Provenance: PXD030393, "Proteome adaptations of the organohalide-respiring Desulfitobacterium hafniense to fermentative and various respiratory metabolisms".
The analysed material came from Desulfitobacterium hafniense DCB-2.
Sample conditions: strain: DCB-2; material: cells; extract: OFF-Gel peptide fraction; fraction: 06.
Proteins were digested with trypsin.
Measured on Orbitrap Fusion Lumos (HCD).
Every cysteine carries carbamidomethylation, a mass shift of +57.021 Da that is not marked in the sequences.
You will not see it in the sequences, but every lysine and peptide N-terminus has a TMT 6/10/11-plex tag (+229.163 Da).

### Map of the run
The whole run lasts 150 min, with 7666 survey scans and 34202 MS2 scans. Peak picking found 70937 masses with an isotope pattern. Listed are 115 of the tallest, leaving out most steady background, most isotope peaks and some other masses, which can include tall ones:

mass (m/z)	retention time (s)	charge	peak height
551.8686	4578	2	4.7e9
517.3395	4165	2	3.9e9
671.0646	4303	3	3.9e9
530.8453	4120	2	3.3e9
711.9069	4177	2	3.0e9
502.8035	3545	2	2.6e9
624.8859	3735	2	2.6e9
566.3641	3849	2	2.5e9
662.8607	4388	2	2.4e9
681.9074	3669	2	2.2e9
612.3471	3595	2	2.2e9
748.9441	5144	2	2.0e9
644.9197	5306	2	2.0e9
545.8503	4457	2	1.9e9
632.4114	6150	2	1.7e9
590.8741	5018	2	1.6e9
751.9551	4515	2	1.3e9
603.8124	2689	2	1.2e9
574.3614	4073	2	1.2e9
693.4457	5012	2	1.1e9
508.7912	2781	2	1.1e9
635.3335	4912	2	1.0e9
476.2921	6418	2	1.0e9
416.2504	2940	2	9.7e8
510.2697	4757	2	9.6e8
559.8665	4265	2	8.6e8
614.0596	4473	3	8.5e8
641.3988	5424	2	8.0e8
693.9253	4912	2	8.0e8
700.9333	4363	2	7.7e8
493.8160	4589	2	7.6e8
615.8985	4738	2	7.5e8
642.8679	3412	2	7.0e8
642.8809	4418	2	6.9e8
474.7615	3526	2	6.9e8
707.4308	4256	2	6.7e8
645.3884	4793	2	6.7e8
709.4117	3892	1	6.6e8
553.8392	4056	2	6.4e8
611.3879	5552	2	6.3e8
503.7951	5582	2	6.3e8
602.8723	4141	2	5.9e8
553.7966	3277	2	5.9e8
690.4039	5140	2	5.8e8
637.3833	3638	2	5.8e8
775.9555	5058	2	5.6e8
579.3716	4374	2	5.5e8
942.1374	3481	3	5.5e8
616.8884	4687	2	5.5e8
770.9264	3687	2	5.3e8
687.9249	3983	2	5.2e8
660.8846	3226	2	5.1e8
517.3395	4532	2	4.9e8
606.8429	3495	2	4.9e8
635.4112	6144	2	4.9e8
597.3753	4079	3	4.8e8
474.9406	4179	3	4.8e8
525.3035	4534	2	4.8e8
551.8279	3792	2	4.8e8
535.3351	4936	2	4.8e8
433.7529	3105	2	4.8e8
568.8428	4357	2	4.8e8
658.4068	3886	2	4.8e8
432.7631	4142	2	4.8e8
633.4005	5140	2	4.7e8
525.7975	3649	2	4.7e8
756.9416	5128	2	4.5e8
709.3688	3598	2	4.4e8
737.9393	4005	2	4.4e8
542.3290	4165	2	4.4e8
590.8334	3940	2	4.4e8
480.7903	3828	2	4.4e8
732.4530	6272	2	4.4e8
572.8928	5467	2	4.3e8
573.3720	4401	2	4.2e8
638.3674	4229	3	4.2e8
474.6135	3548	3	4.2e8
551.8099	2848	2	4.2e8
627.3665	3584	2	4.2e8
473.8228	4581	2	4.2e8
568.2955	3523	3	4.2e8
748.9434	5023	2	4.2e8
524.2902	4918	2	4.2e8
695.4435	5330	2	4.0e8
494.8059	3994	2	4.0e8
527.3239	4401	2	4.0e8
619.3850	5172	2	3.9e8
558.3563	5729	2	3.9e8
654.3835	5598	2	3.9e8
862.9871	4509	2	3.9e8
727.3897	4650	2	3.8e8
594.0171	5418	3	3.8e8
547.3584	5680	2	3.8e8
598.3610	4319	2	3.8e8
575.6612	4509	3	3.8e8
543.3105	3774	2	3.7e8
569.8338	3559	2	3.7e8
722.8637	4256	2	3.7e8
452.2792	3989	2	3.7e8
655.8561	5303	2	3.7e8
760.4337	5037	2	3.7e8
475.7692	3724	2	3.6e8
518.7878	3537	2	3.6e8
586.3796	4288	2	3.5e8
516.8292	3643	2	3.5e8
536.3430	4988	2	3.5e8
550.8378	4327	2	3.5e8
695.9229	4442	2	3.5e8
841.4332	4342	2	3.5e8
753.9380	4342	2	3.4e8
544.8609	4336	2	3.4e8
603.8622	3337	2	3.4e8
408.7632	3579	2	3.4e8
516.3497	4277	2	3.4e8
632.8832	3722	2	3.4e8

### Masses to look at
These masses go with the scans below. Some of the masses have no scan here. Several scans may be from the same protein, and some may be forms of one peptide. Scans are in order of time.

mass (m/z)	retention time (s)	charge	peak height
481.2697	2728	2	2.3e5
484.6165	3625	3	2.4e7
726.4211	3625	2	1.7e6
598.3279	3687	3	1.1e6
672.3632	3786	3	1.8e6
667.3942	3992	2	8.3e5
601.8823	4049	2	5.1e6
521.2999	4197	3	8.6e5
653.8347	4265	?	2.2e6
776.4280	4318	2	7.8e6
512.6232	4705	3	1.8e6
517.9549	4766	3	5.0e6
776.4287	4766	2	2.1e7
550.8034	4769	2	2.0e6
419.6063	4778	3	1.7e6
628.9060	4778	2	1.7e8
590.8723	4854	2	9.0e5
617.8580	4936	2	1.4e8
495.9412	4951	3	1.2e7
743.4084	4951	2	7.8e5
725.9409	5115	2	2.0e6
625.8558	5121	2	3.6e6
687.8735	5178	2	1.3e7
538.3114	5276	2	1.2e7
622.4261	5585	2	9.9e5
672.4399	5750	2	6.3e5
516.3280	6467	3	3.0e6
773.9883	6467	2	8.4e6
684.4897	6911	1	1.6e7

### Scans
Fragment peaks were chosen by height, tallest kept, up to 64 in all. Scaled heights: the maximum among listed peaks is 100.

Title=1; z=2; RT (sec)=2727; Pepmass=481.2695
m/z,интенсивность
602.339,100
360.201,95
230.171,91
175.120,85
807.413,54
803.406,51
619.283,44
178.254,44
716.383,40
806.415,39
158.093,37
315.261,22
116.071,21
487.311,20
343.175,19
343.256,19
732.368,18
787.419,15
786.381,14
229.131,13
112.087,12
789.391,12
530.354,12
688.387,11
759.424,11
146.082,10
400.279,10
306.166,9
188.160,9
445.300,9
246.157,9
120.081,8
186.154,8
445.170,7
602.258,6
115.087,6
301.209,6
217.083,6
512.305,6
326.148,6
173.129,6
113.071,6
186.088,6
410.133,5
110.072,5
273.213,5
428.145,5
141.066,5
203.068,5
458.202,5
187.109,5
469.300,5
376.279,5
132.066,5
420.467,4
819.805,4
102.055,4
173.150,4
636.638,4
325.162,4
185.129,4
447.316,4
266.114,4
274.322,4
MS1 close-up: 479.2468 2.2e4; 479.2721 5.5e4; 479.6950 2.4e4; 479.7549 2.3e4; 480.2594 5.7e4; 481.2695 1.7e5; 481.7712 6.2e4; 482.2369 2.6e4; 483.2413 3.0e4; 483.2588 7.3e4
Candidate: IGSDNAR [near certain]
From: FAD:protein FMN transferase (Dhaf_1504, B8FP31)
Annotation:
- y1 +R, 175.12
- y2 +A, 246.16
- y3 +N, 360.20
- y6 +GSD, 619.28
- b1 +I, 343.26
- b2 +G, 400.28
- b3 +S, 487.31
- b4 +D, 602.34
- b5 +N, 716.38
- b6 +A, 787.42
- y1-NH3, 158.09
- y2-NH3, 229.13
- y3-NH3, 343.18
- y4-NH3, 458.20
- y6-NH3, 602.26
- b3-H2O, 469.30
- a1, 315.26
- a5, 688.39
- a6, 759.42
- int. NA, 186.09
- int. SD, 203.07
- immonium R-NH3, 112.09
- tag ion, 230.17

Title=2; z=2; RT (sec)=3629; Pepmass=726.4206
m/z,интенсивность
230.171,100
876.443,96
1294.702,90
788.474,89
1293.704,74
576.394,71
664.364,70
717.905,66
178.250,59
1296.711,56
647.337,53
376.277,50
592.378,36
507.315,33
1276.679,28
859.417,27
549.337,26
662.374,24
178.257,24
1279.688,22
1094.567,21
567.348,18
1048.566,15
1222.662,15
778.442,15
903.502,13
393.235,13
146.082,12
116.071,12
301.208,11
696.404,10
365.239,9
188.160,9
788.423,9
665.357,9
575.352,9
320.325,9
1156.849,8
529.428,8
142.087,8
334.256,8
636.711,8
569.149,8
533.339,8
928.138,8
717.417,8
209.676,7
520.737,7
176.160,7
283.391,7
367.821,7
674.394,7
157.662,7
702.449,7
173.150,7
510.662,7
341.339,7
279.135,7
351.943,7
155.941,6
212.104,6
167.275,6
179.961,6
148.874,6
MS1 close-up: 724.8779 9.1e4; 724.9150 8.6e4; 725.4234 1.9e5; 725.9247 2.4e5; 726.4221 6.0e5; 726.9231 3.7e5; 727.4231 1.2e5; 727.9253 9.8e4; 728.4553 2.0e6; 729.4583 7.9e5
Candidate: YRDPDSIK [very likely]
From: Extracellular solute-binding protein family 5 (Dhaf_3016, B8FZX8)
Annotation:
- y1 +K, 376.28
- y3 +SI, 576.39
- y5 +PD, 788.47
- y6 +D, 903.50
- b1 +Y, 393.24
- b2 +R, 549.34
- b3 +D, 664.36
- b5 +PD, 876.44
- y4-NH3, 674.39
- b3-NH3, 647.34
- b5-NH3, 859.42
- a1, 365.24
- p-H2O^2, 717.42
- p-NH3^2, 717.91
- tag ion, 230.17

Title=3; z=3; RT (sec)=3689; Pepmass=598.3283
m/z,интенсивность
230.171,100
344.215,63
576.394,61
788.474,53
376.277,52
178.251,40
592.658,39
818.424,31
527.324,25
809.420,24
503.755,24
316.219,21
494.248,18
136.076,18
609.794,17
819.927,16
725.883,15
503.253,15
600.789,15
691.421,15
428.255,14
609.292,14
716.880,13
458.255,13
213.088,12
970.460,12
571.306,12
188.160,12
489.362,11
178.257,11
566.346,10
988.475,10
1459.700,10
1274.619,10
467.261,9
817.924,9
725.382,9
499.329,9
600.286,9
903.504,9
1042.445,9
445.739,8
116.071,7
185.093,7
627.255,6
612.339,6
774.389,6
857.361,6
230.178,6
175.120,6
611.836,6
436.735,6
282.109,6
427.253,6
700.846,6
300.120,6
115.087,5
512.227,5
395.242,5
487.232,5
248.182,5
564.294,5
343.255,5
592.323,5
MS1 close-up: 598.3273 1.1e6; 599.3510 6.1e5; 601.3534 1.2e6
Against scan 2, this peptide measures about 341.14 Da heavier. Recurring here: that scan's y1, y3, y5 and y6.
Candidate: NP[+15.9949]NYRDPDSIK [likely]
From: Extracellular solute-binding protein family 5 (Dhaf_3016, B8FZX8), if the peptide is right
Annotation:
- y1 +K, 376.28
- y2 +I, 489.36
- y3 +S, 576.39
- y4 +D, 691.42
- y5 +P, 788.47
- y6 +D, 903.50
- y8^2 +YR, 611.84
- y10^2 +P[+15.9949]N, 725.38
- b1 +N, 344.22
- b3 +P[+15.9949]N, 571.31
- b5^2 +YR, 445.74
- b6^2 +D, 503.25
- b8^2 +PD, 609.29
- b5-H2O^2, 436.74
- b6-NH3, 988.48
- b6-H2O^2, 494.25
- b8-H2O^2, 600.29
- a1, 316.22
- p-H2O^3, 592.32
- int. DP-CO, 185.09
- int. DP, 213.09
- int. PDS-H2O, 282.11
- int. PDS, 300.12
- immonium Y, 136.08
- tag ion, 230.17
- b8^2 13C, 609.79
- y8^2 13C, 612.34
- y10^2 13C, 725.88

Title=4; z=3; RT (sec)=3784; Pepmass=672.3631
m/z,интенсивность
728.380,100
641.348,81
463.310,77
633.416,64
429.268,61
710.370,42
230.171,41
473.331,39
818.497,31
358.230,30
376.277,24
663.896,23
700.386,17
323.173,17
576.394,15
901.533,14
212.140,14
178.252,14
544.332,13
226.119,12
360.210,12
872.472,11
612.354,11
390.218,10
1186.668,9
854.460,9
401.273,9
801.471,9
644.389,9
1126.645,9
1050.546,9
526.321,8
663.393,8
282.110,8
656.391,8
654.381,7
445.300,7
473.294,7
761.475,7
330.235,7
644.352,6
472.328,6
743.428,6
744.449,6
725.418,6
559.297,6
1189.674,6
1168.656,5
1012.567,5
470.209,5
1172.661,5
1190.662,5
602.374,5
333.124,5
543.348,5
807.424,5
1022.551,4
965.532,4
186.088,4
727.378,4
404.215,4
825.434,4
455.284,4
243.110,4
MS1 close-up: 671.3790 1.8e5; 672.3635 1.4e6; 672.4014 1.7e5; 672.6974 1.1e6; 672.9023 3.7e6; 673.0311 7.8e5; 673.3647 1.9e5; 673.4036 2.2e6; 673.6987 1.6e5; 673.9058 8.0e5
Candidate: QAPDSPPQM[+15.9949]GQGISK [near certain]
From: Aromatic acid exporter family member 1 (Dhaf_2854, B8FXF8)
Annotation:
- y1 +K, 376.28
- y2 +S, 463.31
- y3 +I, 576.39
- y4 +G, 633.42
- y5 +Q, 761.48
- y6 +G, 818.50
- y7 +M[+15.9949], 965.53
- y10^2 +PPQ, 644.35
- b1 +Q, 358.23
- b2 +A, 429.27
- b3 +P, 526.32
- b4 +D, 641.35
- b5 +S, 728.38
- b6 +P, 825.43
- b8 +PQ, 1050.55
- y2-H2O, 445.30
- y5-NH3, 744.45
- y6-NH3, 801.47
- y7-CH4SO, 901.53
- y9-CH4SO, 1126.65
- y10-CH4SO^2, 612.35
- b5-H2O, 710.37
- b6-H2O, 807.42
- a1, 330.24
- a2, 401.27
- a5, 700.39
- a8, 1022.55
- int. GQ, 186.09
- int. PQ, 226.12
- int. GQG, 243.11
- int. PPQ, 323.17
- int. QM[+15.9949]G, 333.12
- int. PPQM[+15.9949], 470.21
- tag ion, 230.17

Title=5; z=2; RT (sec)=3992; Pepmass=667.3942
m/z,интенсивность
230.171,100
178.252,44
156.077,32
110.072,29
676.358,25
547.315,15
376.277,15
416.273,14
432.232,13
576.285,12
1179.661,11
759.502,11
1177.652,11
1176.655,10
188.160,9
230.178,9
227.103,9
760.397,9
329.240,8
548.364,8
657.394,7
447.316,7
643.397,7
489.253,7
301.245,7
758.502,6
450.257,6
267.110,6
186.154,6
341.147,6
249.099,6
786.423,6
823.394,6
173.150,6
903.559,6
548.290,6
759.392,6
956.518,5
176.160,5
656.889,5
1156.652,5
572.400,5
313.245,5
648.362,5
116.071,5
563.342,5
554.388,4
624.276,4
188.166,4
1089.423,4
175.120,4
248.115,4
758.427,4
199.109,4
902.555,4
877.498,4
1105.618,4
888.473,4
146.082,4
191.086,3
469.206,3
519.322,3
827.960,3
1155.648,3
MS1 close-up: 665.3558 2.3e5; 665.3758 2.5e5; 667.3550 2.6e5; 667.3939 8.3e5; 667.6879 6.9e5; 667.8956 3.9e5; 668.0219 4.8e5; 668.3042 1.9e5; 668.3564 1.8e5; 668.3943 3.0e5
Candidate: SDGSPLTAK [very likely]
From: Extracellular solute-binding protein family 5 (Dhaf_3016, B8FZX8)
Annotation:
- y1 +K, 376.28
- y2 +A, 447.32
- y3 +T, 548.36
- y5 +PL, 758.50
- y7 +GS, 902.56
- b2 +SD, 432.23
- b3 +G, 489.25
- b4 +S, 576.29
- b6 +PL, 786.42
- a4, 548.29
- a6, 758.43
- tag ion, 230.17

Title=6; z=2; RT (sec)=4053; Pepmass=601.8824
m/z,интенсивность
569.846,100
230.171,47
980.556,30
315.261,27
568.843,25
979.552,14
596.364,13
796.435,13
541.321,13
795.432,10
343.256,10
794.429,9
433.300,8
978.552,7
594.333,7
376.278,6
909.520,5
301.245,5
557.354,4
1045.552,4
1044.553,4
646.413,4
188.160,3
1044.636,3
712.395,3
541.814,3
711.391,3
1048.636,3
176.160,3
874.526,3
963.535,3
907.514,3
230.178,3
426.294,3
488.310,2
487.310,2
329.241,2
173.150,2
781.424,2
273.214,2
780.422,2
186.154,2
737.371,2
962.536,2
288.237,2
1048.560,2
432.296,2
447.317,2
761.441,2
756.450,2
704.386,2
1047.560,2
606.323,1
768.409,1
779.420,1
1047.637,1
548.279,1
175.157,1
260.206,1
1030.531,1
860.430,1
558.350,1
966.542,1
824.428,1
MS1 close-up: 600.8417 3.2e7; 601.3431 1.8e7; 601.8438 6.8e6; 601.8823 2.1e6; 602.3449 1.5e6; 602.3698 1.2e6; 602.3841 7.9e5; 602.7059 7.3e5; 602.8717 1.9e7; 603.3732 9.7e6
Candidate: VIDAQAK [very likely]
From: Acetyl-coenzyme A synthetase (acsA, B8FTY5)
Annotation:
- y1 +K, 376.28
- y2 +A, 447.32
- y4 +AQ, 646.41
- y5 +D, 761.44
- y6 +I, 874.53
- b1 +V, 329.24
- b3 +ID, 557.35
- b5 +AQ, 756.45
- y3-NH3, 558.35
- a1, 301.25
- tag ion, 230.17

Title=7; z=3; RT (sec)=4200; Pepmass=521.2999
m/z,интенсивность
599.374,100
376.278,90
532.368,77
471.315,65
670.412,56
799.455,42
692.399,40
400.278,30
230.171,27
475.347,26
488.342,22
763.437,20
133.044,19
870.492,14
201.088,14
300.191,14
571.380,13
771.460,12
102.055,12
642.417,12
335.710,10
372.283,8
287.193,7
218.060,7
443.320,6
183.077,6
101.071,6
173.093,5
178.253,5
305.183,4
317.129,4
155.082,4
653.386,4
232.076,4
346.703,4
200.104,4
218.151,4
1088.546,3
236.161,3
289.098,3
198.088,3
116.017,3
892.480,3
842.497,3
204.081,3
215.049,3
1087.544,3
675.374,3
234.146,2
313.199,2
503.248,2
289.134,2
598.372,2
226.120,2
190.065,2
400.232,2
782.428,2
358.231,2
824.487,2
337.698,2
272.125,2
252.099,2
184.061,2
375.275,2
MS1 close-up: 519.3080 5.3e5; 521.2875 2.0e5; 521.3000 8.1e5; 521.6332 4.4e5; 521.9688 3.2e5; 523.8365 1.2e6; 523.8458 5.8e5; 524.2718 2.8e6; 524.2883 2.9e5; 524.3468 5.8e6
Candidate: GLAQAEACGVK [near certain]
From: FAD-dependent protein C-terminal domain-containing protein (Dhaf_1155, B8G0Z9)
Annotation:
- y1 +K, 376.28
- y2 +V, 475.35
- y3 +G, 532.37
- y4 +C, 692.40
- y4^2, 346.70
- y5 +A, 763.44
- y6 +E, 892.48
- b1 +G, 287.19
- b2 +L, 400.28
- b3 +A, 471.32
- b4 +Q, 599.37
- b5 +A, 670.41
- b6 +E, 799.46
- b7 +A, 870.49
- b9 +CG, 1087.54
- y4-NH3, 675.37
- b5-NH3, 653.39
- b6-NH3, 782.43
- a2, 372.28
- a3, 443.32
- a4, 571.38
- a5, 642.42
- a6, 771.46
- a7, 842.50
- int. AE-CO, 173.09
- int. AE-H2O, 183.08
- int. CG-CO, 190.07
- int. AQ, 200.10
- int. AE, 201.09
- int. AC-CO, 204.08
- int. CG, 218.06
- int. AC, 232.08
- int. AEA, 272.13
- int. ACG, 289.10
- int. CGV, 317.13
- immonium Q, 101.07
- immonium E, 102.06
- immonium C(cam), 133.04
- tag ion, 230.17
- b9 13C, 1088.55

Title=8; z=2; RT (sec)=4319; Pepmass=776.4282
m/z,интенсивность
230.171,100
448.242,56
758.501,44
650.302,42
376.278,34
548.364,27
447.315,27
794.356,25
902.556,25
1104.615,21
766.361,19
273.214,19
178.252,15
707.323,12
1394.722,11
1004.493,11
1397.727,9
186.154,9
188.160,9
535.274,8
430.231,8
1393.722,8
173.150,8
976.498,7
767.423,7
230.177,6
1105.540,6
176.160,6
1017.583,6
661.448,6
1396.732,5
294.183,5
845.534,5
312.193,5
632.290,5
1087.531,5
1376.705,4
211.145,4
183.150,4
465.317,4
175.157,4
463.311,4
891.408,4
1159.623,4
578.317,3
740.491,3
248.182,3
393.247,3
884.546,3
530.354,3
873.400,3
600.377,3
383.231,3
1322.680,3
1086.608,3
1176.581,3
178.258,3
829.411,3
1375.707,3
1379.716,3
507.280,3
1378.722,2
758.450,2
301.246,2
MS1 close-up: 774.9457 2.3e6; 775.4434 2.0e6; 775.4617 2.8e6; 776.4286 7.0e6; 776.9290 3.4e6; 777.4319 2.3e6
Against scan 5, this peptide measures about 218.07 Da heavier. Recurring here: scan 5's y1, y2, y3, y5 and y7. Moved by the same mass: scan 5's b2 to 650.30 (b3 here), b3 to 707.32 (b4 here), b4 to 794.36 (b5 here), b6 to 1004.49 (b7 here).
Candidate: W[+31.9898]SDGSPLTAK [very likely]
From: Extracellular solute-binding protein family 5 (Dhaf_3016, B8FZX8)
Annotation:
- y1 +K, 376.28
- y2 +A, 447.32
- y3 +T, 548.36
- y4 +L, 661.45
- y5 +P, 758.50
- y6 +S, 845.53
- y7 +G, 902.56
- y8 +D, 1017.58
- y9 +S, 1104.62
- b1 +W[+31.9898], 448.24
- b2 +S, 535.27
- b3 +D, 650.30
- b4 +G, 707.32
- b5 +S, 794.36
- b6 +P, 891.41
- b7 +L, 1004.49
- b8 +T, 1105.54
- b9 +A, 1176.58
- y3-H2O, 530.35
- y5-H2O, 740.49
- y7-H2O, 884.55
- y9-H2O, 1086.61
- b3-H2O, 632.29
- b6-H2O, 873.40
- b8-H2O, 1087.53
- a2, 507.28
- a5, 766.36
- a7, 976.50
- p-H2O^2, 767.42
- int. PL-CO, 183.15
- int. PL, 211.15
- int. PLT-H2O, 294.18
- int. PLT, 312.19
- int. PLTA, 383.23
- tag ion, 230.17

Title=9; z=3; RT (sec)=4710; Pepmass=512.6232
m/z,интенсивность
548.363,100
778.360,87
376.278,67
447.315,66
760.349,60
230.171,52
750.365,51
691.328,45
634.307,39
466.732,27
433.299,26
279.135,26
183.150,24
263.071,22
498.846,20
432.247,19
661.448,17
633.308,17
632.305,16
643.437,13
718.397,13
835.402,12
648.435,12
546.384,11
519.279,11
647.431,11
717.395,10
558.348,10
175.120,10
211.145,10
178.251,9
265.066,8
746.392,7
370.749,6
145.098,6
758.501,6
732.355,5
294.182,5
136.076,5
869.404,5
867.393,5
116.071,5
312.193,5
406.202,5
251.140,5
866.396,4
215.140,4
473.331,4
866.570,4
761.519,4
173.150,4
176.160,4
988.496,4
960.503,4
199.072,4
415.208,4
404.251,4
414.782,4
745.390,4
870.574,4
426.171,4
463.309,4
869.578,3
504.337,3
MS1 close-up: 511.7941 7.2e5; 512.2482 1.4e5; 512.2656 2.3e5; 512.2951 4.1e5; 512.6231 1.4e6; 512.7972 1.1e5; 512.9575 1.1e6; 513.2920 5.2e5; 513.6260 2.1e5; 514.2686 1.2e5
Against scan 8, this peptide measures about 15.99 Da lighter. Shared peaks include that scan's y1, y2, y3, y4 and y5. Moved by the same mass: that scan's b1 to 432.25, b2 to 519.28, b3 to 634.31, b4 to 691.33, b5 to 778.36.
Candidate: W[+15.9949]SDGSPLTAK [very likely]
From: Extracellular solute-binding protein family 5 (Dhaf_3016, B8FZX8)
Annotation:
- y1 +K, 376.28
- y2 +A, 447.32
- y3 +T, 548.36
- y4 +L, 661.45
- y5 +P, 758.50
- b1 +W[+15.9949], 432.25
- b2 +S, 519.28
- b3 +D, 634.31
- b4 +G, 691.33
- b5 +S, 778.36
- b7 +PL, 988.50
- y4-H2O, 643.44
- y5-H2O^2, 370.75
- b5-H2O, 760.35
- a1, 404.25
- a5, 750.37
- a7, 960.50
- int. PL-CO, 183.15
- int. PL, 211.15
- int. LT, 215.14
- int. PLT-H2O, 294.18
- int. PLT, 312.19
- tag ion, 230.17

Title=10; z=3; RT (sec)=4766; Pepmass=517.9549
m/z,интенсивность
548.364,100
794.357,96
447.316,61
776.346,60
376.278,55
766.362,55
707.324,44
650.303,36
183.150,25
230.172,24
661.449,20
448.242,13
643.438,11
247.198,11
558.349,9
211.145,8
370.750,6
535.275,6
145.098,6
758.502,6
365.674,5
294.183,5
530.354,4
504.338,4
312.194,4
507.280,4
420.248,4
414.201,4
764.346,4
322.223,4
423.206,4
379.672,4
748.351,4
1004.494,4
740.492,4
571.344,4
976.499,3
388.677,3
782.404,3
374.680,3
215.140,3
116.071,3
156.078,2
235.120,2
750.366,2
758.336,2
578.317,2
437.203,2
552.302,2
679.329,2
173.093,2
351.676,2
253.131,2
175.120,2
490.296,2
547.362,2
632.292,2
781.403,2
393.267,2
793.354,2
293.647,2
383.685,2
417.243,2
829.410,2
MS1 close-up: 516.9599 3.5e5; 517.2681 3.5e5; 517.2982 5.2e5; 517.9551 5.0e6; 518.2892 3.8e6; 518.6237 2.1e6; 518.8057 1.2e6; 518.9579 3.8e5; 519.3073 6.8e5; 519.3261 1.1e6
Same neutral mass as scan 8, in a different charge state, but 7 min later. Recurring here: scan 8's b4, b5, b7, y1, y2, y3, y4 and y5.
Candidate: W[+31.9898]SDGSPLTAK [very likely]
From: Extracellular solute-binding protein family 5 (Dhaf_3016, B8FZX8)
Annotation:
- y1 +K, 376.28
- y2 +A, 447.32
- y3 +T, 548.36
- y4 +L, 661.45
- y5 +P, 758.50
- b1 +W[+31.9898], 448.24
- b2 +S, 535.28
- b3 +D, 650.30
- b4 +G, 707.32
- b5 +S, 794.36
- b7 +PL, 1004.49
- y3-H2O, 530.35
- y4-H2O, 643.44
- y4-H2O^2, 322.22
- y5-H2O, 740.49
- y5-H2O^2, 370.75
- b3-H2O, 632.29
- b5-H2O, 776.35
- a1, 420.25
- a2, 507.28
- a4, 679.33
- a5, 766.36
- a7, 976.50
- int. TA-CO, 145.10
- int. TA, 173.09
- int. PL-CO, 183.15
- int. PL, 211.15
- int. LT, 215.14
- int. PLT-H2O, 294.18
- int. PLT, 312.19
- tag ion, 230.17

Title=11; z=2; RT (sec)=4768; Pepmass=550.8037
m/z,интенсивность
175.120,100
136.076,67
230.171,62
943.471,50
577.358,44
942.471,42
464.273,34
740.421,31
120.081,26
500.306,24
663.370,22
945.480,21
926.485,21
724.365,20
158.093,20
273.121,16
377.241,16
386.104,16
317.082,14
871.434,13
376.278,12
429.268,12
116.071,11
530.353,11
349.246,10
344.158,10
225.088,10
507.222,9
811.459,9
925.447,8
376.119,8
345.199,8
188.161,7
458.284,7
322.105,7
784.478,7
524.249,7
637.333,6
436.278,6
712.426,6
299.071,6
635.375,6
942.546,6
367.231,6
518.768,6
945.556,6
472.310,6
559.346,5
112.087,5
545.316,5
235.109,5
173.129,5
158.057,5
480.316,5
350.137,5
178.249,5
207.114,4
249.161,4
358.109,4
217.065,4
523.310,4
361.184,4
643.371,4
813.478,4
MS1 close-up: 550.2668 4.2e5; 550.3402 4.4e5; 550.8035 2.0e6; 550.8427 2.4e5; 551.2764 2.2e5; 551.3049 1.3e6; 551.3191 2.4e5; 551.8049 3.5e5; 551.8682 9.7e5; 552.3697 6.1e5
Candidate: FSIYADR [near certain]
From: Ribosomal RNA small subunit methyltransferase G (rsmG, Q24MA0)
Annotation:
- y1 +R, 175.12
- y3 +AD, 361.18
- y4 +Y, 524.25
- y5 +I, 637.33
- y6 +S, 724.37
- b1 +F, 377.24
- b2 +S, 464.27
- b3 +I, 577.36
- b4 +Y, 740.42
- b5 +A, 811.46
- b6 +D, 926.49
- y1-NH3, 158.09
- y2-NH3, 273.12
- y3-NH3, 344.16
- y4-NH3, 507.22
- b3-H2O, 559.35
- a1, 349.25
- a2, 436.28
- a4, 712.43
- int. YA-CO, 207.11
- int. YA, 235.11
- int. YAD, 350.14
- immonium R-NH3, 112.09
- immonium F, 120.08
- immonium Y, 136.08
- tag ion, 230.17

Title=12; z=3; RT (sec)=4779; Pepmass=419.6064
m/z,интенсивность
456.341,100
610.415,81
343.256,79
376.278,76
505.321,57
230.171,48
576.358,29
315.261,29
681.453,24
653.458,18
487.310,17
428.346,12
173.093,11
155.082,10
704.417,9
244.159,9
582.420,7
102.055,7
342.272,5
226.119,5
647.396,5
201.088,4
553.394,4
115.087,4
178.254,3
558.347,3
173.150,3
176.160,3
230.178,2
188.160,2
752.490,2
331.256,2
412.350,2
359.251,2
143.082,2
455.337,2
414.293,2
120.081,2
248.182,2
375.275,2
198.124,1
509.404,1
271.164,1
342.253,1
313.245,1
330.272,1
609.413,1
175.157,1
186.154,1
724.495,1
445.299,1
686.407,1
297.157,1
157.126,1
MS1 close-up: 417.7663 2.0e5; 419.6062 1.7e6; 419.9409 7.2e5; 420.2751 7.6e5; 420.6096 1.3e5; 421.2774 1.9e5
Candidate: IIPGAAEK [near certain]
From: Extracellular solute-binding protein family 5 (Dhaf_3016, B8FZX8)
Annotation:
- y1 +K, 376.28
- y2 +E, 505.32
- y3 +A, 576.36
- y4 +A, 647.40
- y5 +G, 704.42
- b1 +I, 343.26
- b2 +I, 456.34
- b3 +P, 553.39
- b4 +G, 610.42
- b5 +A, 681.45
- b6 +A, 752.49
- y1-NH3, 359.25
- y2-H2O, 487.31
- y2-H2O^2, 244.16
- y3-H2O, 558.35
- y5-H2O, 686.41
- a1, 315.26
- a2, 428.35
- a4, 582.42
- a5, 653.46
- a6, 724.50
- int. AA-CO, 115.09
- int. AA, 143.08
- int. PG, 155.08
- int. AE-CO, 173.09
- int. AE, 201.09
- int. PGA, 226.12
- int. PGAA, 297.16
- immonium E, 102.06
- tag ion, 230.17

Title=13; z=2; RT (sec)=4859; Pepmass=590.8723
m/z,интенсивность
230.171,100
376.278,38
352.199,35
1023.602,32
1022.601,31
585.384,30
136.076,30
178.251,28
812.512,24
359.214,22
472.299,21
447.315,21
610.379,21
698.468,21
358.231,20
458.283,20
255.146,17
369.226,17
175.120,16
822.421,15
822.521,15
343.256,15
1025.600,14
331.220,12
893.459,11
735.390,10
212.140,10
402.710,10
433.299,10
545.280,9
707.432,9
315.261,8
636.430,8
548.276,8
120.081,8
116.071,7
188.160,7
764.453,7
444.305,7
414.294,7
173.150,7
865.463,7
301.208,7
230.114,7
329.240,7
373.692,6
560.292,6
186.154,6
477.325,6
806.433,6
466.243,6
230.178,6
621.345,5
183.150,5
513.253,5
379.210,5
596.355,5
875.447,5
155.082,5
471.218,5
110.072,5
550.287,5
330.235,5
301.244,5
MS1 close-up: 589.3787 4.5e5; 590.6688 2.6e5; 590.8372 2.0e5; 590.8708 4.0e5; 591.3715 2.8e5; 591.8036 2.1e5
Candidate: EIILNPPR [likely]
From: Radical SAM domain protein (Dhaf_4724, B8FYW7), if the peptide is right
Annotation:
- y1 +R, 175.12
- y3 +PP, 369.23
- y5 +LN, 596.36
- y7 +II, 822.52
- b1 +E, 359.21
- b2 +I, 472.30
- b3 +I, 585.38
- b4 +L, 698.47
- b5 +N, 812.51
- y2-NH3, 255.15
- y3-NH3, 352.20
- y4-NH3, 466.24
- a1, 331.22
- a2, 444.31
- tag ion, 230.17

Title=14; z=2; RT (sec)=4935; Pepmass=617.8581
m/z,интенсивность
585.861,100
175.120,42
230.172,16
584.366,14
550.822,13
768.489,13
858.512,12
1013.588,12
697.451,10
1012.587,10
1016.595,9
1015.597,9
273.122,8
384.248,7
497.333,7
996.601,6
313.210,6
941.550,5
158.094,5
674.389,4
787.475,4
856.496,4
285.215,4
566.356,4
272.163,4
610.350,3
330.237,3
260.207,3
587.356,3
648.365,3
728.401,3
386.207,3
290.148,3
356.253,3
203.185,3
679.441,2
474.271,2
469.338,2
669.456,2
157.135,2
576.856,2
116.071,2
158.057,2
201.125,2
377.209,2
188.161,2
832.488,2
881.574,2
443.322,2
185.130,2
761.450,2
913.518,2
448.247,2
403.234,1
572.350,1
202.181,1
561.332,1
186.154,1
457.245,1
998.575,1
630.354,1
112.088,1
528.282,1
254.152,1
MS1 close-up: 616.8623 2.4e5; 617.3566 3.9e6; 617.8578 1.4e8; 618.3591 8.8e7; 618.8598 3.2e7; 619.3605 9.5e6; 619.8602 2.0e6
Candidate: M[+15.9949]ALSLAIDR [near certain]
From: Extracellular solute-binding protein family 5 (Dhaf_3016, B8FZX8)
Annotation:
- y1 +R, 175.12
- y2 +D, 290.15
- y3 +I, 403.23
- y4 +A, 474.27
- y5 +L, 587.36
- y6 +S, 674.39
- y7 +L, 787.48
- y8 +A, 858.51
- b1 +M[+15.9949], 377.21
- b2 +A, 448.25
- b3 +L, 561.33
- b4 +S, 648.37
- b5 +L, 761.45
- b6 +A, 832.49
- y1-NH3, 158.09
- y2-NH3, 273.12
- y3-NH3, 386.21
- y4-NH3, 457.25
- b2-CH4SO, 384.25
- b3-CH4SO, 497.33
- b4-CH4SO, 584.37
- b4-H2O, 630.35
- b5-CH4SO, 697.45
- b6-CH4SO, 768.49
- b7-CH4SO, 881.57
- b8-CH4SO, 996.60
- p-CH4SO^2, 585.86
- int. ALS-H2O, 254.15
- int. ALS, 272.16
- immonium R-NH3, 112.09
- tag ion, 230.17

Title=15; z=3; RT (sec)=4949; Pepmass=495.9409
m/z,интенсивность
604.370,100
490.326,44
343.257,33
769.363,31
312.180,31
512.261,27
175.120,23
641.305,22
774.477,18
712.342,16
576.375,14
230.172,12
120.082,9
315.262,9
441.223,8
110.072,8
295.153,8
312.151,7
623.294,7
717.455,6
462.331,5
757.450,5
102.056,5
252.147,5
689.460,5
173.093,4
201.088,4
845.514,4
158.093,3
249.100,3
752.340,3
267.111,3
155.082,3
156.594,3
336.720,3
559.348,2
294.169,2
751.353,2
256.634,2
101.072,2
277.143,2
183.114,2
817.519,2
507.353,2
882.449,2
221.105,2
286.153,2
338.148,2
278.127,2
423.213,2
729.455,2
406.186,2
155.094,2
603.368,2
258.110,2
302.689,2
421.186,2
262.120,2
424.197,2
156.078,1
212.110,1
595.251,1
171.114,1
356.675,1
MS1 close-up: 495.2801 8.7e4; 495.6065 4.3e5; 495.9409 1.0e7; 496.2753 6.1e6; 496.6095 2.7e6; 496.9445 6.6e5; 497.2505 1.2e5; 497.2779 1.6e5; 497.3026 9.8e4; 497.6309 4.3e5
Candidate: LFNLGAEAEHR [near certain]
From: Ribosomal RNA small subunit methyltransferase G (rsmG, Q24MA0)
Annotation:
- y1 +R, 175.12
- y2 +H, 312.18
- y2^2, 156.59
- y3 +E, 441.22
- y4 +A, 512.26
- y4^2, 256.63
- y5 +E, 641.31
- y6 +A, 712.34
- y6^2, 356.68
- y7 +G, 769.36
- y8 +L, 882.45
- b1 +L, 343.26
- b2 +F, 490.33
- b3 +N, 604.37
- b4 +L, 717.46
- b5 +G, 774.48
- b6 +A, 845.51
- y1-NH3, 158.09
- y2-H2O, 294.17
- y2-NH3, 295.15
- y3-H2O, 423.21
- y3-NH3, 424.20
- y3-H2O^2, 212.11
- y5-H2O, 623.29
- y5-H2O^2, 312.15
- y7-H2O, 751.35
- y7-NH3, 752.34
- b5-NH3, 757.45
- a1, 315.26
- a2, 462.33
- a3, 576.38
- a4, 689.46
- a6, 817.52
- int. LG, 171.11
- int. AE-CO, 173.09
- int. AE, 201.09
- int. EH-H2O, 249.10
- int. GAE, 258.11
- int. FN, 262.12
- int. EH, 267.11
- int. AEH, 338.15
- immonium E, 102.06
- immonium H, 110.07
- immonium F, 120.08
- tag ion, 230.17

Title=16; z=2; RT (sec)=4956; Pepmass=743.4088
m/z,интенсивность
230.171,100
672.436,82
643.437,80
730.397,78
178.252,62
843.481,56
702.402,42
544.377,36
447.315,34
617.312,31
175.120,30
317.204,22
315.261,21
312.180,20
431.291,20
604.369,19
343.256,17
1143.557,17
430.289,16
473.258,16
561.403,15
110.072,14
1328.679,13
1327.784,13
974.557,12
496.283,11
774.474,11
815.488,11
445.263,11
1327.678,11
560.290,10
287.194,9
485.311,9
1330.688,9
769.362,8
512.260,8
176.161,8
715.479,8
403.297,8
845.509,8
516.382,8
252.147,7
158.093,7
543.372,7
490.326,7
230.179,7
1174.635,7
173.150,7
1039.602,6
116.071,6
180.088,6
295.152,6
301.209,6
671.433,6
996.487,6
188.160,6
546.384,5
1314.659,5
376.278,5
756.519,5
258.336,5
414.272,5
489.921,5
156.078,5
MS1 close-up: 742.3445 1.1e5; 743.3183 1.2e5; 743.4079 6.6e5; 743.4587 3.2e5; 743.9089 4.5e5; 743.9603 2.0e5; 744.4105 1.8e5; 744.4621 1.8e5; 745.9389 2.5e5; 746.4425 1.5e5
Same neutral mass as scan 15, at another charge and at about the same time. Recurring here: scan 15's b2, b3, b5, b6, y1, y2, y4 and y7.
Candidate: LFNLGAEAEHR [near certain]
From: Ribosomal RNA small subunit methyltransferase G (rsmG, Q24MA0)
Annotation:
- y1 +R, 175.12
- y2 +H, 312.18
- y4 +AE, 512.26
- y7 +GAE, 769.36
- y9 +NL, 996.49
- y10 +F, 1143.56
- b1 +L, 343.26
- b2 +F, 490.33
- b3 +N, 604.37
- b5 +LG, 774.47
- b6 +A, 845.51
- b7 +E, 974.56
- b9 +AE, 1174.64
- y1-NH3, 158.09
- y2-NH3, 295.15
- a1, 315.26
- immonium H, 110.07
- tag ion, 230.17

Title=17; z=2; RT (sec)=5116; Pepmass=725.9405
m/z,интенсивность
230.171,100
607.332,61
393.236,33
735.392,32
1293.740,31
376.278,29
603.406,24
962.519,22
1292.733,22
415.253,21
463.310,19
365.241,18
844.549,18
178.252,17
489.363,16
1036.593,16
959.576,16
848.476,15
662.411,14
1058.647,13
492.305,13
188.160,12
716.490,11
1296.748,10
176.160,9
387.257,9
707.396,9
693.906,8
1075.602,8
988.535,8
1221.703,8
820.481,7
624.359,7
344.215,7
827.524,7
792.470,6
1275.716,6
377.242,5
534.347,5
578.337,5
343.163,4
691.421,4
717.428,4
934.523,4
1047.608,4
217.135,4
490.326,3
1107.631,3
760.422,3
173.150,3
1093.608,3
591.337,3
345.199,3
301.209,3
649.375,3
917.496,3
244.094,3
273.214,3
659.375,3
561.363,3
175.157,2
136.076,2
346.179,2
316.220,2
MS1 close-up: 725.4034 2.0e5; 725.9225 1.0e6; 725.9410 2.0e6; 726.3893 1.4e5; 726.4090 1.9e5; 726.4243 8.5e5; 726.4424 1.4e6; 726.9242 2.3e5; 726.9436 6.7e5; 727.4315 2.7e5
Candidate: YVDQINLK [near certain]
From: FAD-dependent protein C-terminal domain-containing protein (Dhaf_1155, B8G0Z9)
Annotation:
- y1 +K, 376.28
- y2 +L, 489.36
- y3 +N, 603.41
- y4 +I, 716.49
- y5 +Q, 844.55
- y6 +D, 959.58
- y7 +V, 1058.65
- b1 +Y, 393.24
- b2 +V, 492.31
- b3 +D, 607.33
- b4 +Q, 735.39
- b5 +I, 848.48
- b6 +N, 962.52
- b7 +L, 1075.60
- y5-NH3, 827.52
- a1, 365.24
- a4, 707.40
- a5, 820.48
- a6, 934.52
- a7, 1047.61
- p-NH3^2, 717.43
- int. DQ, 244.09
- int. VDQ, 343.16
- immonium Y, 136.08
- tag ion, 230.17

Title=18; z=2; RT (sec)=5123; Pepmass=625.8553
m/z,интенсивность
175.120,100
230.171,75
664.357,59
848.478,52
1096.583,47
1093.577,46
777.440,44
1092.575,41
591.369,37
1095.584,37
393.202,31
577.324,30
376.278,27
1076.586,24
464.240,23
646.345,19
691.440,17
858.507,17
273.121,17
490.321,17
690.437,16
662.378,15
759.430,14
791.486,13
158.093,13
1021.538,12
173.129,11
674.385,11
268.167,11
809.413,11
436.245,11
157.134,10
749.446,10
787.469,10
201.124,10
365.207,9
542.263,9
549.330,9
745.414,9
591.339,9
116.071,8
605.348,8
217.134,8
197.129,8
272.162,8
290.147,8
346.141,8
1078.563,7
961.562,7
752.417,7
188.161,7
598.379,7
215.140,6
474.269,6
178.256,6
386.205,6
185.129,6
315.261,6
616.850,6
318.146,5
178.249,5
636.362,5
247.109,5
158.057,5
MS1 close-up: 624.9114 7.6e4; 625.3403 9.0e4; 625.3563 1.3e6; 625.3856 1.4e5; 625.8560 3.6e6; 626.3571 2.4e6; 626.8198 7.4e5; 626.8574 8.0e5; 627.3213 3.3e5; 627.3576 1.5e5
Relative to scan 14, the neutral mass is about 15.99 Da heavier. Recurring here: scan 14's y1, y2, y4, y6, y7 and y8. Moved by the same mass: scan 14's b1 to 393.20, b2 to 464.24, b3 to 577.32, b4 to 664.36, b5 to 777.44.
Candidate: M[+31.9898]ALSLAIDR [very likely]
From: Extracellular solute-binding protein family 5 (Dhaf_3016, B8FZX8)
Annotation:
- y1 +R, 175.12
- y2 +D, 290.15
- y4 +AI, 474.27
- y6 +SL, 674.39
- y7 +L, 787.47
- y8 +A, 858.51
- b1 +M[+31.9898], 393.20
- b2 +A, 464.24
- b3 +L, 577.32
- b4 +S, 664.36
- b5 +L, 777.44
- b6 +A, 848.48
- b7 +I, 961.56
- b8 +D, 1076.59
- y1-NH3, 158.09
- y2-NH3, 273.12
- y3-NH3, 386.21
- b4-H2O, 646.35
- b5-H2O, 759.43
- a1, 365.21
- a2, 436.25
- a3, 549.33
- a4, 636.36
- a5, 749.45
- p-H2O^2, 616.85
- int. AL-CO, 157.13
- int. LS-CO, 173.13
- int. AL, 185.13
- int. LS, 201.12
- int. ALS, 272.16
- tag ion, 230.17

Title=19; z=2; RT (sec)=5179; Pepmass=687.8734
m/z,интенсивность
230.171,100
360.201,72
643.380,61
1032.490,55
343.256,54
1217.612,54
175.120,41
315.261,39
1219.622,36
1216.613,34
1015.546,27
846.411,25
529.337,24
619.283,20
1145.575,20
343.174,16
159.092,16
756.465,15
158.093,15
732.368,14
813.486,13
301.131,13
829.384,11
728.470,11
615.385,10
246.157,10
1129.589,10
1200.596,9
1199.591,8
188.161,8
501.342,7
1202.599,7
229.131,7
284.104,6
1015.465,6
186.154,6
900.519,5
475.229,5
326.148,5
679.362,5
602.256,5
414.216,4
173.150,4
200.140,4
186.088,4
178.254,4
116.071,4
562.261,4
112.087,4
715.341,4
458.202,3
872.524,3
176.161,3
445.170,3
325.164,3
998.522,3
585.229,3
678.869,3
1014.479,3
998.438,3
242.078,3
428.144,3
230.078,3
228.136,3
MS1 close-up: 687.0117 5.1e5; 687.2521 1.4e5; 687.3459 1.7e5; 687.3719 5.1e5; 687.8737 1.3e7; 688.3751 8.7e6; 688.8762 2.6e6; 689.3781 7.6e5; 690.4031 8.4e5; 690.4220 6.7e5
Against scan 1, this peptide measures about 413.21 Da heavier. Recurring here: scan 1's b1, y1, y2, y3 and y6. Moved by the same mass: scan 1's b2 to 813.49 (b5 here), b3 to 900.52 (b6 here), b4 to 1015.55 (b7 here), b5 to 1129.59 (b8 here).
Candidate: LWNIGSDNAR [near certain]
From: FAD:protein FMN transferase (Dhaf_1504, B8FP31)
Annotation:
- y1 +R, 175.12
- y2 +A, 246.16
- y3 +N, 360.20
- y4 +D, 475.23
- y5 +S, 562.26
- y6 +G, 619.28
- y7 +I, 732.37
- y8 +N, 846.41
- y9 +W, 1032.49
- b1 +L, 343.26
- b2 +W, 529.34
- b3 +N, 643.38
- b4 +I, 756.47
- b5 +G, 813.49
- b6 +S, 900.52
- b7 +D, 1015.55
- b8 +N, 1129.59
- y1-NH3, 158.09
- y2-NH3, 229.13
- y3-NH3, 343.17
- y4-NH3, 458.20
- y6-NH3, 602.26
- y7-NH3, 715.34
- y8-NH3, 829.38
- y9-H2O, 1014.48
- y9-NH3, 1015.47
- b7-NH3, 998.52
- a1, 315.26
- a2, 501.34
- a3, 615.39
- a4, 728.47
- a6, 872.52
- p-H2O^2, 678.87
- p-NH3^2, 679.36
- int. NA, 186.09
- int. NI-CO, 200.14
- int. NI, 228.14
- int. DN, 230.08
- int. WN, 301.13
- int. WNI, 414.22
- immonium R-NH3, 112.09
- immonium W, 159.09
- tag ion, 230.17

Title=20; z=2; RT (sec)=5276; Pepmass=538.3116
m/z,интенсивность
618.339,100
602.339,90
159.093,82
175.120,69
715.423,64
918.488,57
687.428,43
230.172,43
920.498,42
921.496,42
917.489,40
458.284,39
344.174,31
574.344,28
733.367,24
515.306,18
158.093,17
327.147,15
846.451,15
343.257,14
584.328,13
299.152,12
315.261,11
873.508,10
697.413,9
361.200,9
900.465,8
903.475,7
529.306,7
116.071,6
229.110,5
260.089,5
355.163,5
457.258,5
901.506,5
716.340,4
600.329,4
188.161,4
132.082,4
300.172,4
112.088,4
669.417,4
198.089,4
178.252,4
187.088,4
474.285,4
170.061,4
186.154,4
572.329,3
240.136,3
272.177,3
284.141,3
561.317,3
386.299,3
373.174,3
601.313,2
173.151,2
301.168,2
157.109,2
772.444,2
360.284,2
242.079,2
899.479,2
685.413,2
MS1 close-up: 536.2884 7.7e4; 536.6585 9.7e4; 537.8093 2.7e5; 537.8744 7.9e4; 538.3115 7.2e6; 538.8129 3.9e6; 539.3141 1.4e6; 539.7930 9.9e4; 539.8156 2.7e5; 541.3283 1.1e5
Candidate: LDGSLWR [near certain]
From: FAD:protein FMN transferase (Dhaf_1504, B8FP31)
Annotation:
- y1 +R, 175.12
- y2 +W, 361.20
- y3 +L, 474.29
- y4 +S, 561.32
- y5 +G, 618.34
- y6 +D, 733.37
- b1 +L, 343.26
- b2 +D, 458.28
- b3 +G, 515.31
- b4 +S, 602.34
- b5 +L, 715.42
- b6 +W, 901.51
- y1-H2O, 157.11
- y1-NH3, 158.09
- y2-NH3, 344.17
- y3-NH3, 457.26
- y5-H2O, 600.33
- y5-NH3, 601.31
- y6-NH3, 716.34
- b4-H2O, 584.33
- b5-H2O, 697.41
- a1, 315.26
- a4, 574.34
- a5, 687.43
- a6, 873.51
- p-H2O^2, 529.31
- int. DGS-H2O, 242.08
- int. DGS, 260.09
- int. LW-CO, 272.18
- int. LW, 300.17
- int. DGSL, 373.17
- immonium R-NH3, 112.09
- immonium W, 159.09
- tag ion, 230.17

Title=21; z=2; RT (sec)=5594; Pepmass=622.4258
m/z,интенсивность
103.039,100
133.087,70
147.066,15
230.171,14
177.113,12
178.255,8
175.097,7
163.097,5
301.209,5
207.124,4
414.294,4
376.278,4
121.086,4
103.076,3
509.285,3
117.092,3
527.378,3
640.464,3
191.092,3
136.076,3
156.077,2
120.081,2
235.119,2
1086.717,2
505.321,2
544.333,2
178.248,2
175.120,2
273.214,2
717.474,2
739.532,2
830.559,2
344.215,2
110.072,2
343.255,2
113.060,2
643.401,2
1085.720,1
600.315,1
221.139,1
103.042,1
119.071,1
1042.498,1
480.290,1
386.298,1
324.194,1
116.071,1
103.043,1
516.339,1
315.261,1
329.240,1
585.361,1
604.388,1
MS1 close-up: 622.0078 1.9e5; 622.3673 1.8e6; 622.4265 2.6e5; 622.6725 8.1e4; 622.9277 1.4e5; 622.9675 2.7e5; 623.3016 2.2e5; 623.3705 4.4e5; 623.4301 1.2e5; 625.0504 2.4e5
Candidate: AIILVEK [very likely]
From: Ribosomal RNA small subunit methyltransferase G (rsmG, Q24MA0)
Annotation:
- y1 +K, 376.28
- y2 +E, 505.32
- y3 +V, 604.39
- y4 +L, 717.47
- y5 +I, 830.56
- b1 +A, 301.21
- b2 +I, 414.29
- b3 +I, 527.38
- b4 +L, 640.46
- b5 +V, 739.53
- a1, 273.21
- a2, 386.30
- tag ion, 230.17

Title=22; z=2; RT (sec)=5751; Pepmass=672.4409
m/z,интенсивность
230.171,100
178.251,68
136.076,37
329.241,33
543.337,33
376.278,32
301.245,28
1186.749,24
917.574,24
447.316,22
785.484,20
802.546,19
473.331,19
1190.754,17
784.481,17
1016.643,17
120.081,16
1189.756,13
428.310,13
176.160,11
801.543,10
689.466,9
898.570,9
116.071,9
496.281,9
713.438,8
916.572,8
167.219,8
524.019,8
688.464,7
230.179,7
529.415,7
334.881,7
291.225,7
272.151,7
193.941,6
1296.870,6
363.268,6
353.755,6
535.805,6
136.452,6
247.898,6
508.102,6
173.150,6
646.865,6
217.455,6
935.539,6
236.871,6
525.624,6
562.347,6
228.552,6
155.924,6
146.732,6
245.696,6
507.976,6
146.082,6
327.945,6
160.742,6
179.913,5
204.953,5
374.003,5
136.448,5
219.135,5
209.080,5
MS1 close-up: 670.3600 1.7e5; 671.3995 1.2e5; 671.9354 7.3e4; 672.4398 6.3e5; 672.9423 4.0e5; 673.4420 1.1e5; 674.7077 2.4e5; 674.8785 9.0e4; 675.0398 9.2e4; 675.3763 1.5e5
Candidate: VVDLGAIAK [near certain]
From: FAD:protein FMN transferase (Dhaf_1504, B8FP31)
Annotation:
- y1 +K, 376.28
- y2 +A, 447.32
- y5 +GAI, 688.46
- y6 +L, 801.54
- y7 +D, 916.57
- b1 +V, 329.24
- b2 +V, 428.31
- b3 +D, 543.34
- b5 +LG, 713.44
- b6 +A, 784.48
- a1, 301.25
- tag ion, 230.17

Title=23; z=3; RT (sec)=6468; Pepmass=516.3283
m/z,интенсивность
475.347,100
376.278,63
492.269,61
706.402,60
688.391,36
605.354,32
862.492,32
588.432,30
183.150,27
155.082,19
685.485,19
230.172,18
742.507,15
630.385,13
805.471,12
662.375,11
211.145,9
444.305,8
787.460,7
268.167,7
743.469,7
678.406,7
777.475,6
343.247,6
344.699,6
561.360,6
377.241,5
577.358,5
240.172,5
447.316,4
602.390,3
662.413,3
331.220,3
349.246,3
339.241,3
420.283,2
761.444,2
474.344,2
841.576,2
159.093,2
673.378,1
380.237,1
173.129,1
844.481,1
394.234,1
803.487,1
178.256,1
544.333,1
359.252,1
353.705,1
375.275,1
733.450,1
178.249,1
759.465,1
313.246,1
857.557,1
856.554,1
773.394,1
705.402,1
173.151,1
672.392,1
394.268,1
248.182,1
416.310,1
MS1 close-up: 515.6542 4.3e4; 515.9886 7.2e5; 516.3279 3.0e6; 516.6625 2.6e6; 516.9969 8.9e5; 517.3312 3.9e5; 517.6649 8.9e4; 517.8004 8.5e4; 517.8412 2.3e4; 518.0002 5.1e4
Candidate: FDITVGPIVK [near certain]
From: FAD:protein FMN transferase (Dhaf_1504, B8FP31)
Annotation:
- y1 +K, 376.28
- y2 +V, 475.35
- y3 +I, 588.43
- y4 +P, 685.49
- y4^2, 343.25
- y5 +G, 742.51
- y6 +V, 841.58
- b1 +F, 377.24
- b2 +D, 492.27
- b3 +I, 605.35
- b4 +T, 706.40
- b5 +V, 805.47
- b6 +G, 862.49
- y1-NH3, 359.25
- b4-H2O, 688.39
- b5-H2O, 787.46
- b6-H2O, 844.48
- a1, 349.25
- a3, 577.36
- a4, 678.41
- a5, 777.48
- int. GP, 155.08
- int. PI-CO, 183.15
- int. PI, 211.15
- int. GPI, 268.17
- tag ion, 230.17

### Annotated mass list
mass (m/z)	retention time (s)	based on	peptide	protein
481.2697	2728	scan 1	IGSDNAR	FAD:protein FMN transferase (B8FP31)
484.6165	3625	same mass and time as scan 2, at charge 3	YRDPDSIK	Extracellular solute-binding protein family 5 (B8FZX8)
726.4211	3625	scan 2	YRDPDSIK	Extracellular solute-binding protein family 5 (B8FZX8)
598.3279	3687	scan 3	NP[+15.9949]NYRDPDSIK (uncertain)	Extracellular solute-binding protein family 5 (B8FZX8), if the peptide is right
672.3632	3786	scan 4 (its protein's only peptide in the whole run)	QAPDSPPQM[+15.9949]GQGISK	Aromatic acid exporter family member 1 (B8FXF8) (rests on one peptide)
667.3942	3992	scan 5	SDGSPLTAK	Extracellular solute-binding protein family 5 (B8FZX8)
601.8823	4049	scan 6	VIDAQAK	acsA
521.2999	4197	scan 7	GLAQAEACGVK	FAD-dependent protein C-terminal domain-containing protein (B8G0Z9)
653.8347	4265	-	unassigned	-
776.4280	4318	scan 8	W[+31.9898]SDGSPLTAK	Extracellular solute-binding protein family 5 (B8FZX8)
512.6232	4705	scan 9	W[+15.9949]SDGSPLTAK	Extracellular solute-binding protein family 5 (B8FZX8)
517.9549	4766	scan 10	W[+31.9898]SDGSPLTAK	Extracellular solute-binding protein family 5 (B8FZX8)
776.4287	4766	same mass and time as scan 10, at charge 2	W[+31.9898]SDGSPLTAK	Extracellular solute-binding protein family 5 (B8FZX8)
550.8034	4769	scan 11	FSIYADR	rsmG
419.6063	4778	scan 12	IIPGAAEK	Extracellular solute-binding protein family 5 (B8FZX8)
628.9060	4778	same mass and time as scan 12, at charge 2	IIPGAAEK	Extracellular solute-binding protein family 5 (B8FZX8)
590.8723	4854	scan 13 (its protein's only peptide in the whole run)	EIILNPPR (uncertain)	Radical SAM domain protein (B8FYW7), if the peptide is right (rests on one peptide)
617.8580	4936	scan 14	M[+15.9949]ALSLAIDR	Extracellular solute-binding protein family 5 (B8FZX8)
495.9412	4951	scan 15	LFNLGAEAEHR	rsmG
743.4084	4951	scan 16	LFNLGAEAEHR	rsmG
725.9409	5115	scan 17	YVDQINLK	FAD-dependent protein C-terminal domain-containing protein (B8G0Z9)
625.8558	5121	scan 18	M[+31.9898]ALSLAIDR	Extracellular solute-binding protein family 5 (B8FZX8)
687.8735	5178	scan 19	LWNIGSDNAR	FAD:protein FMN transferase (B8FP31)
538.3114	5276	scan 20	LDGSLWR	FAD:protein FMN transferase (B8FP31)
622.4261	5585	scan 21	AIILVEK	rsmG
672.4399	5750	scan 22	VVDLGAIAK	FAD:protein FMN transferase (B8FP31)
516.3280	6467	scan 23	FDITVGPIVK	FAD:protein FMN transferase (B8FP31)
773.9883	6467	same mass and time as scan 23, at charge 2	FDITVGPIVK	FAD:protein FMN transferase (B8FP31)
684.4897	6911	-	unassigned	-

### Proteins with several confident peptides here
- Scans 1, 19, 20, 22 and 23: 5 peptides of FAD:protein FMN transferase (Dhaf_1504, B8FP31). These scans cover residues 128-147, 183-191 and 225-231 of its 366 residues.
- Scans 2, 5, 8, 9, 10, 12, 14 and 18: 5 peptides of Extracellular solute-binding protein family 5 (Dhaf_3016, B8FZX8). These scans cover residues 81-88, 108-117, 234-241 and 312-320 of its 545 residues. Scan 3 may belong here too.
- Scans 7 and 17: 2 peptides of FAD-dependent protein C-terminal domain-containing protein (Dhaf_1155, B8G0Z9). These scans cover residues 113-120 and 457-467 of its 477 residues.
- Scans 11, 15, 16 and 21: 3 peptides of Ribosomal RNA small subunit methyltransferase G (rsmG, Q24MA0). These scans cover residues 29-35 and 201-218 of its 239 residues.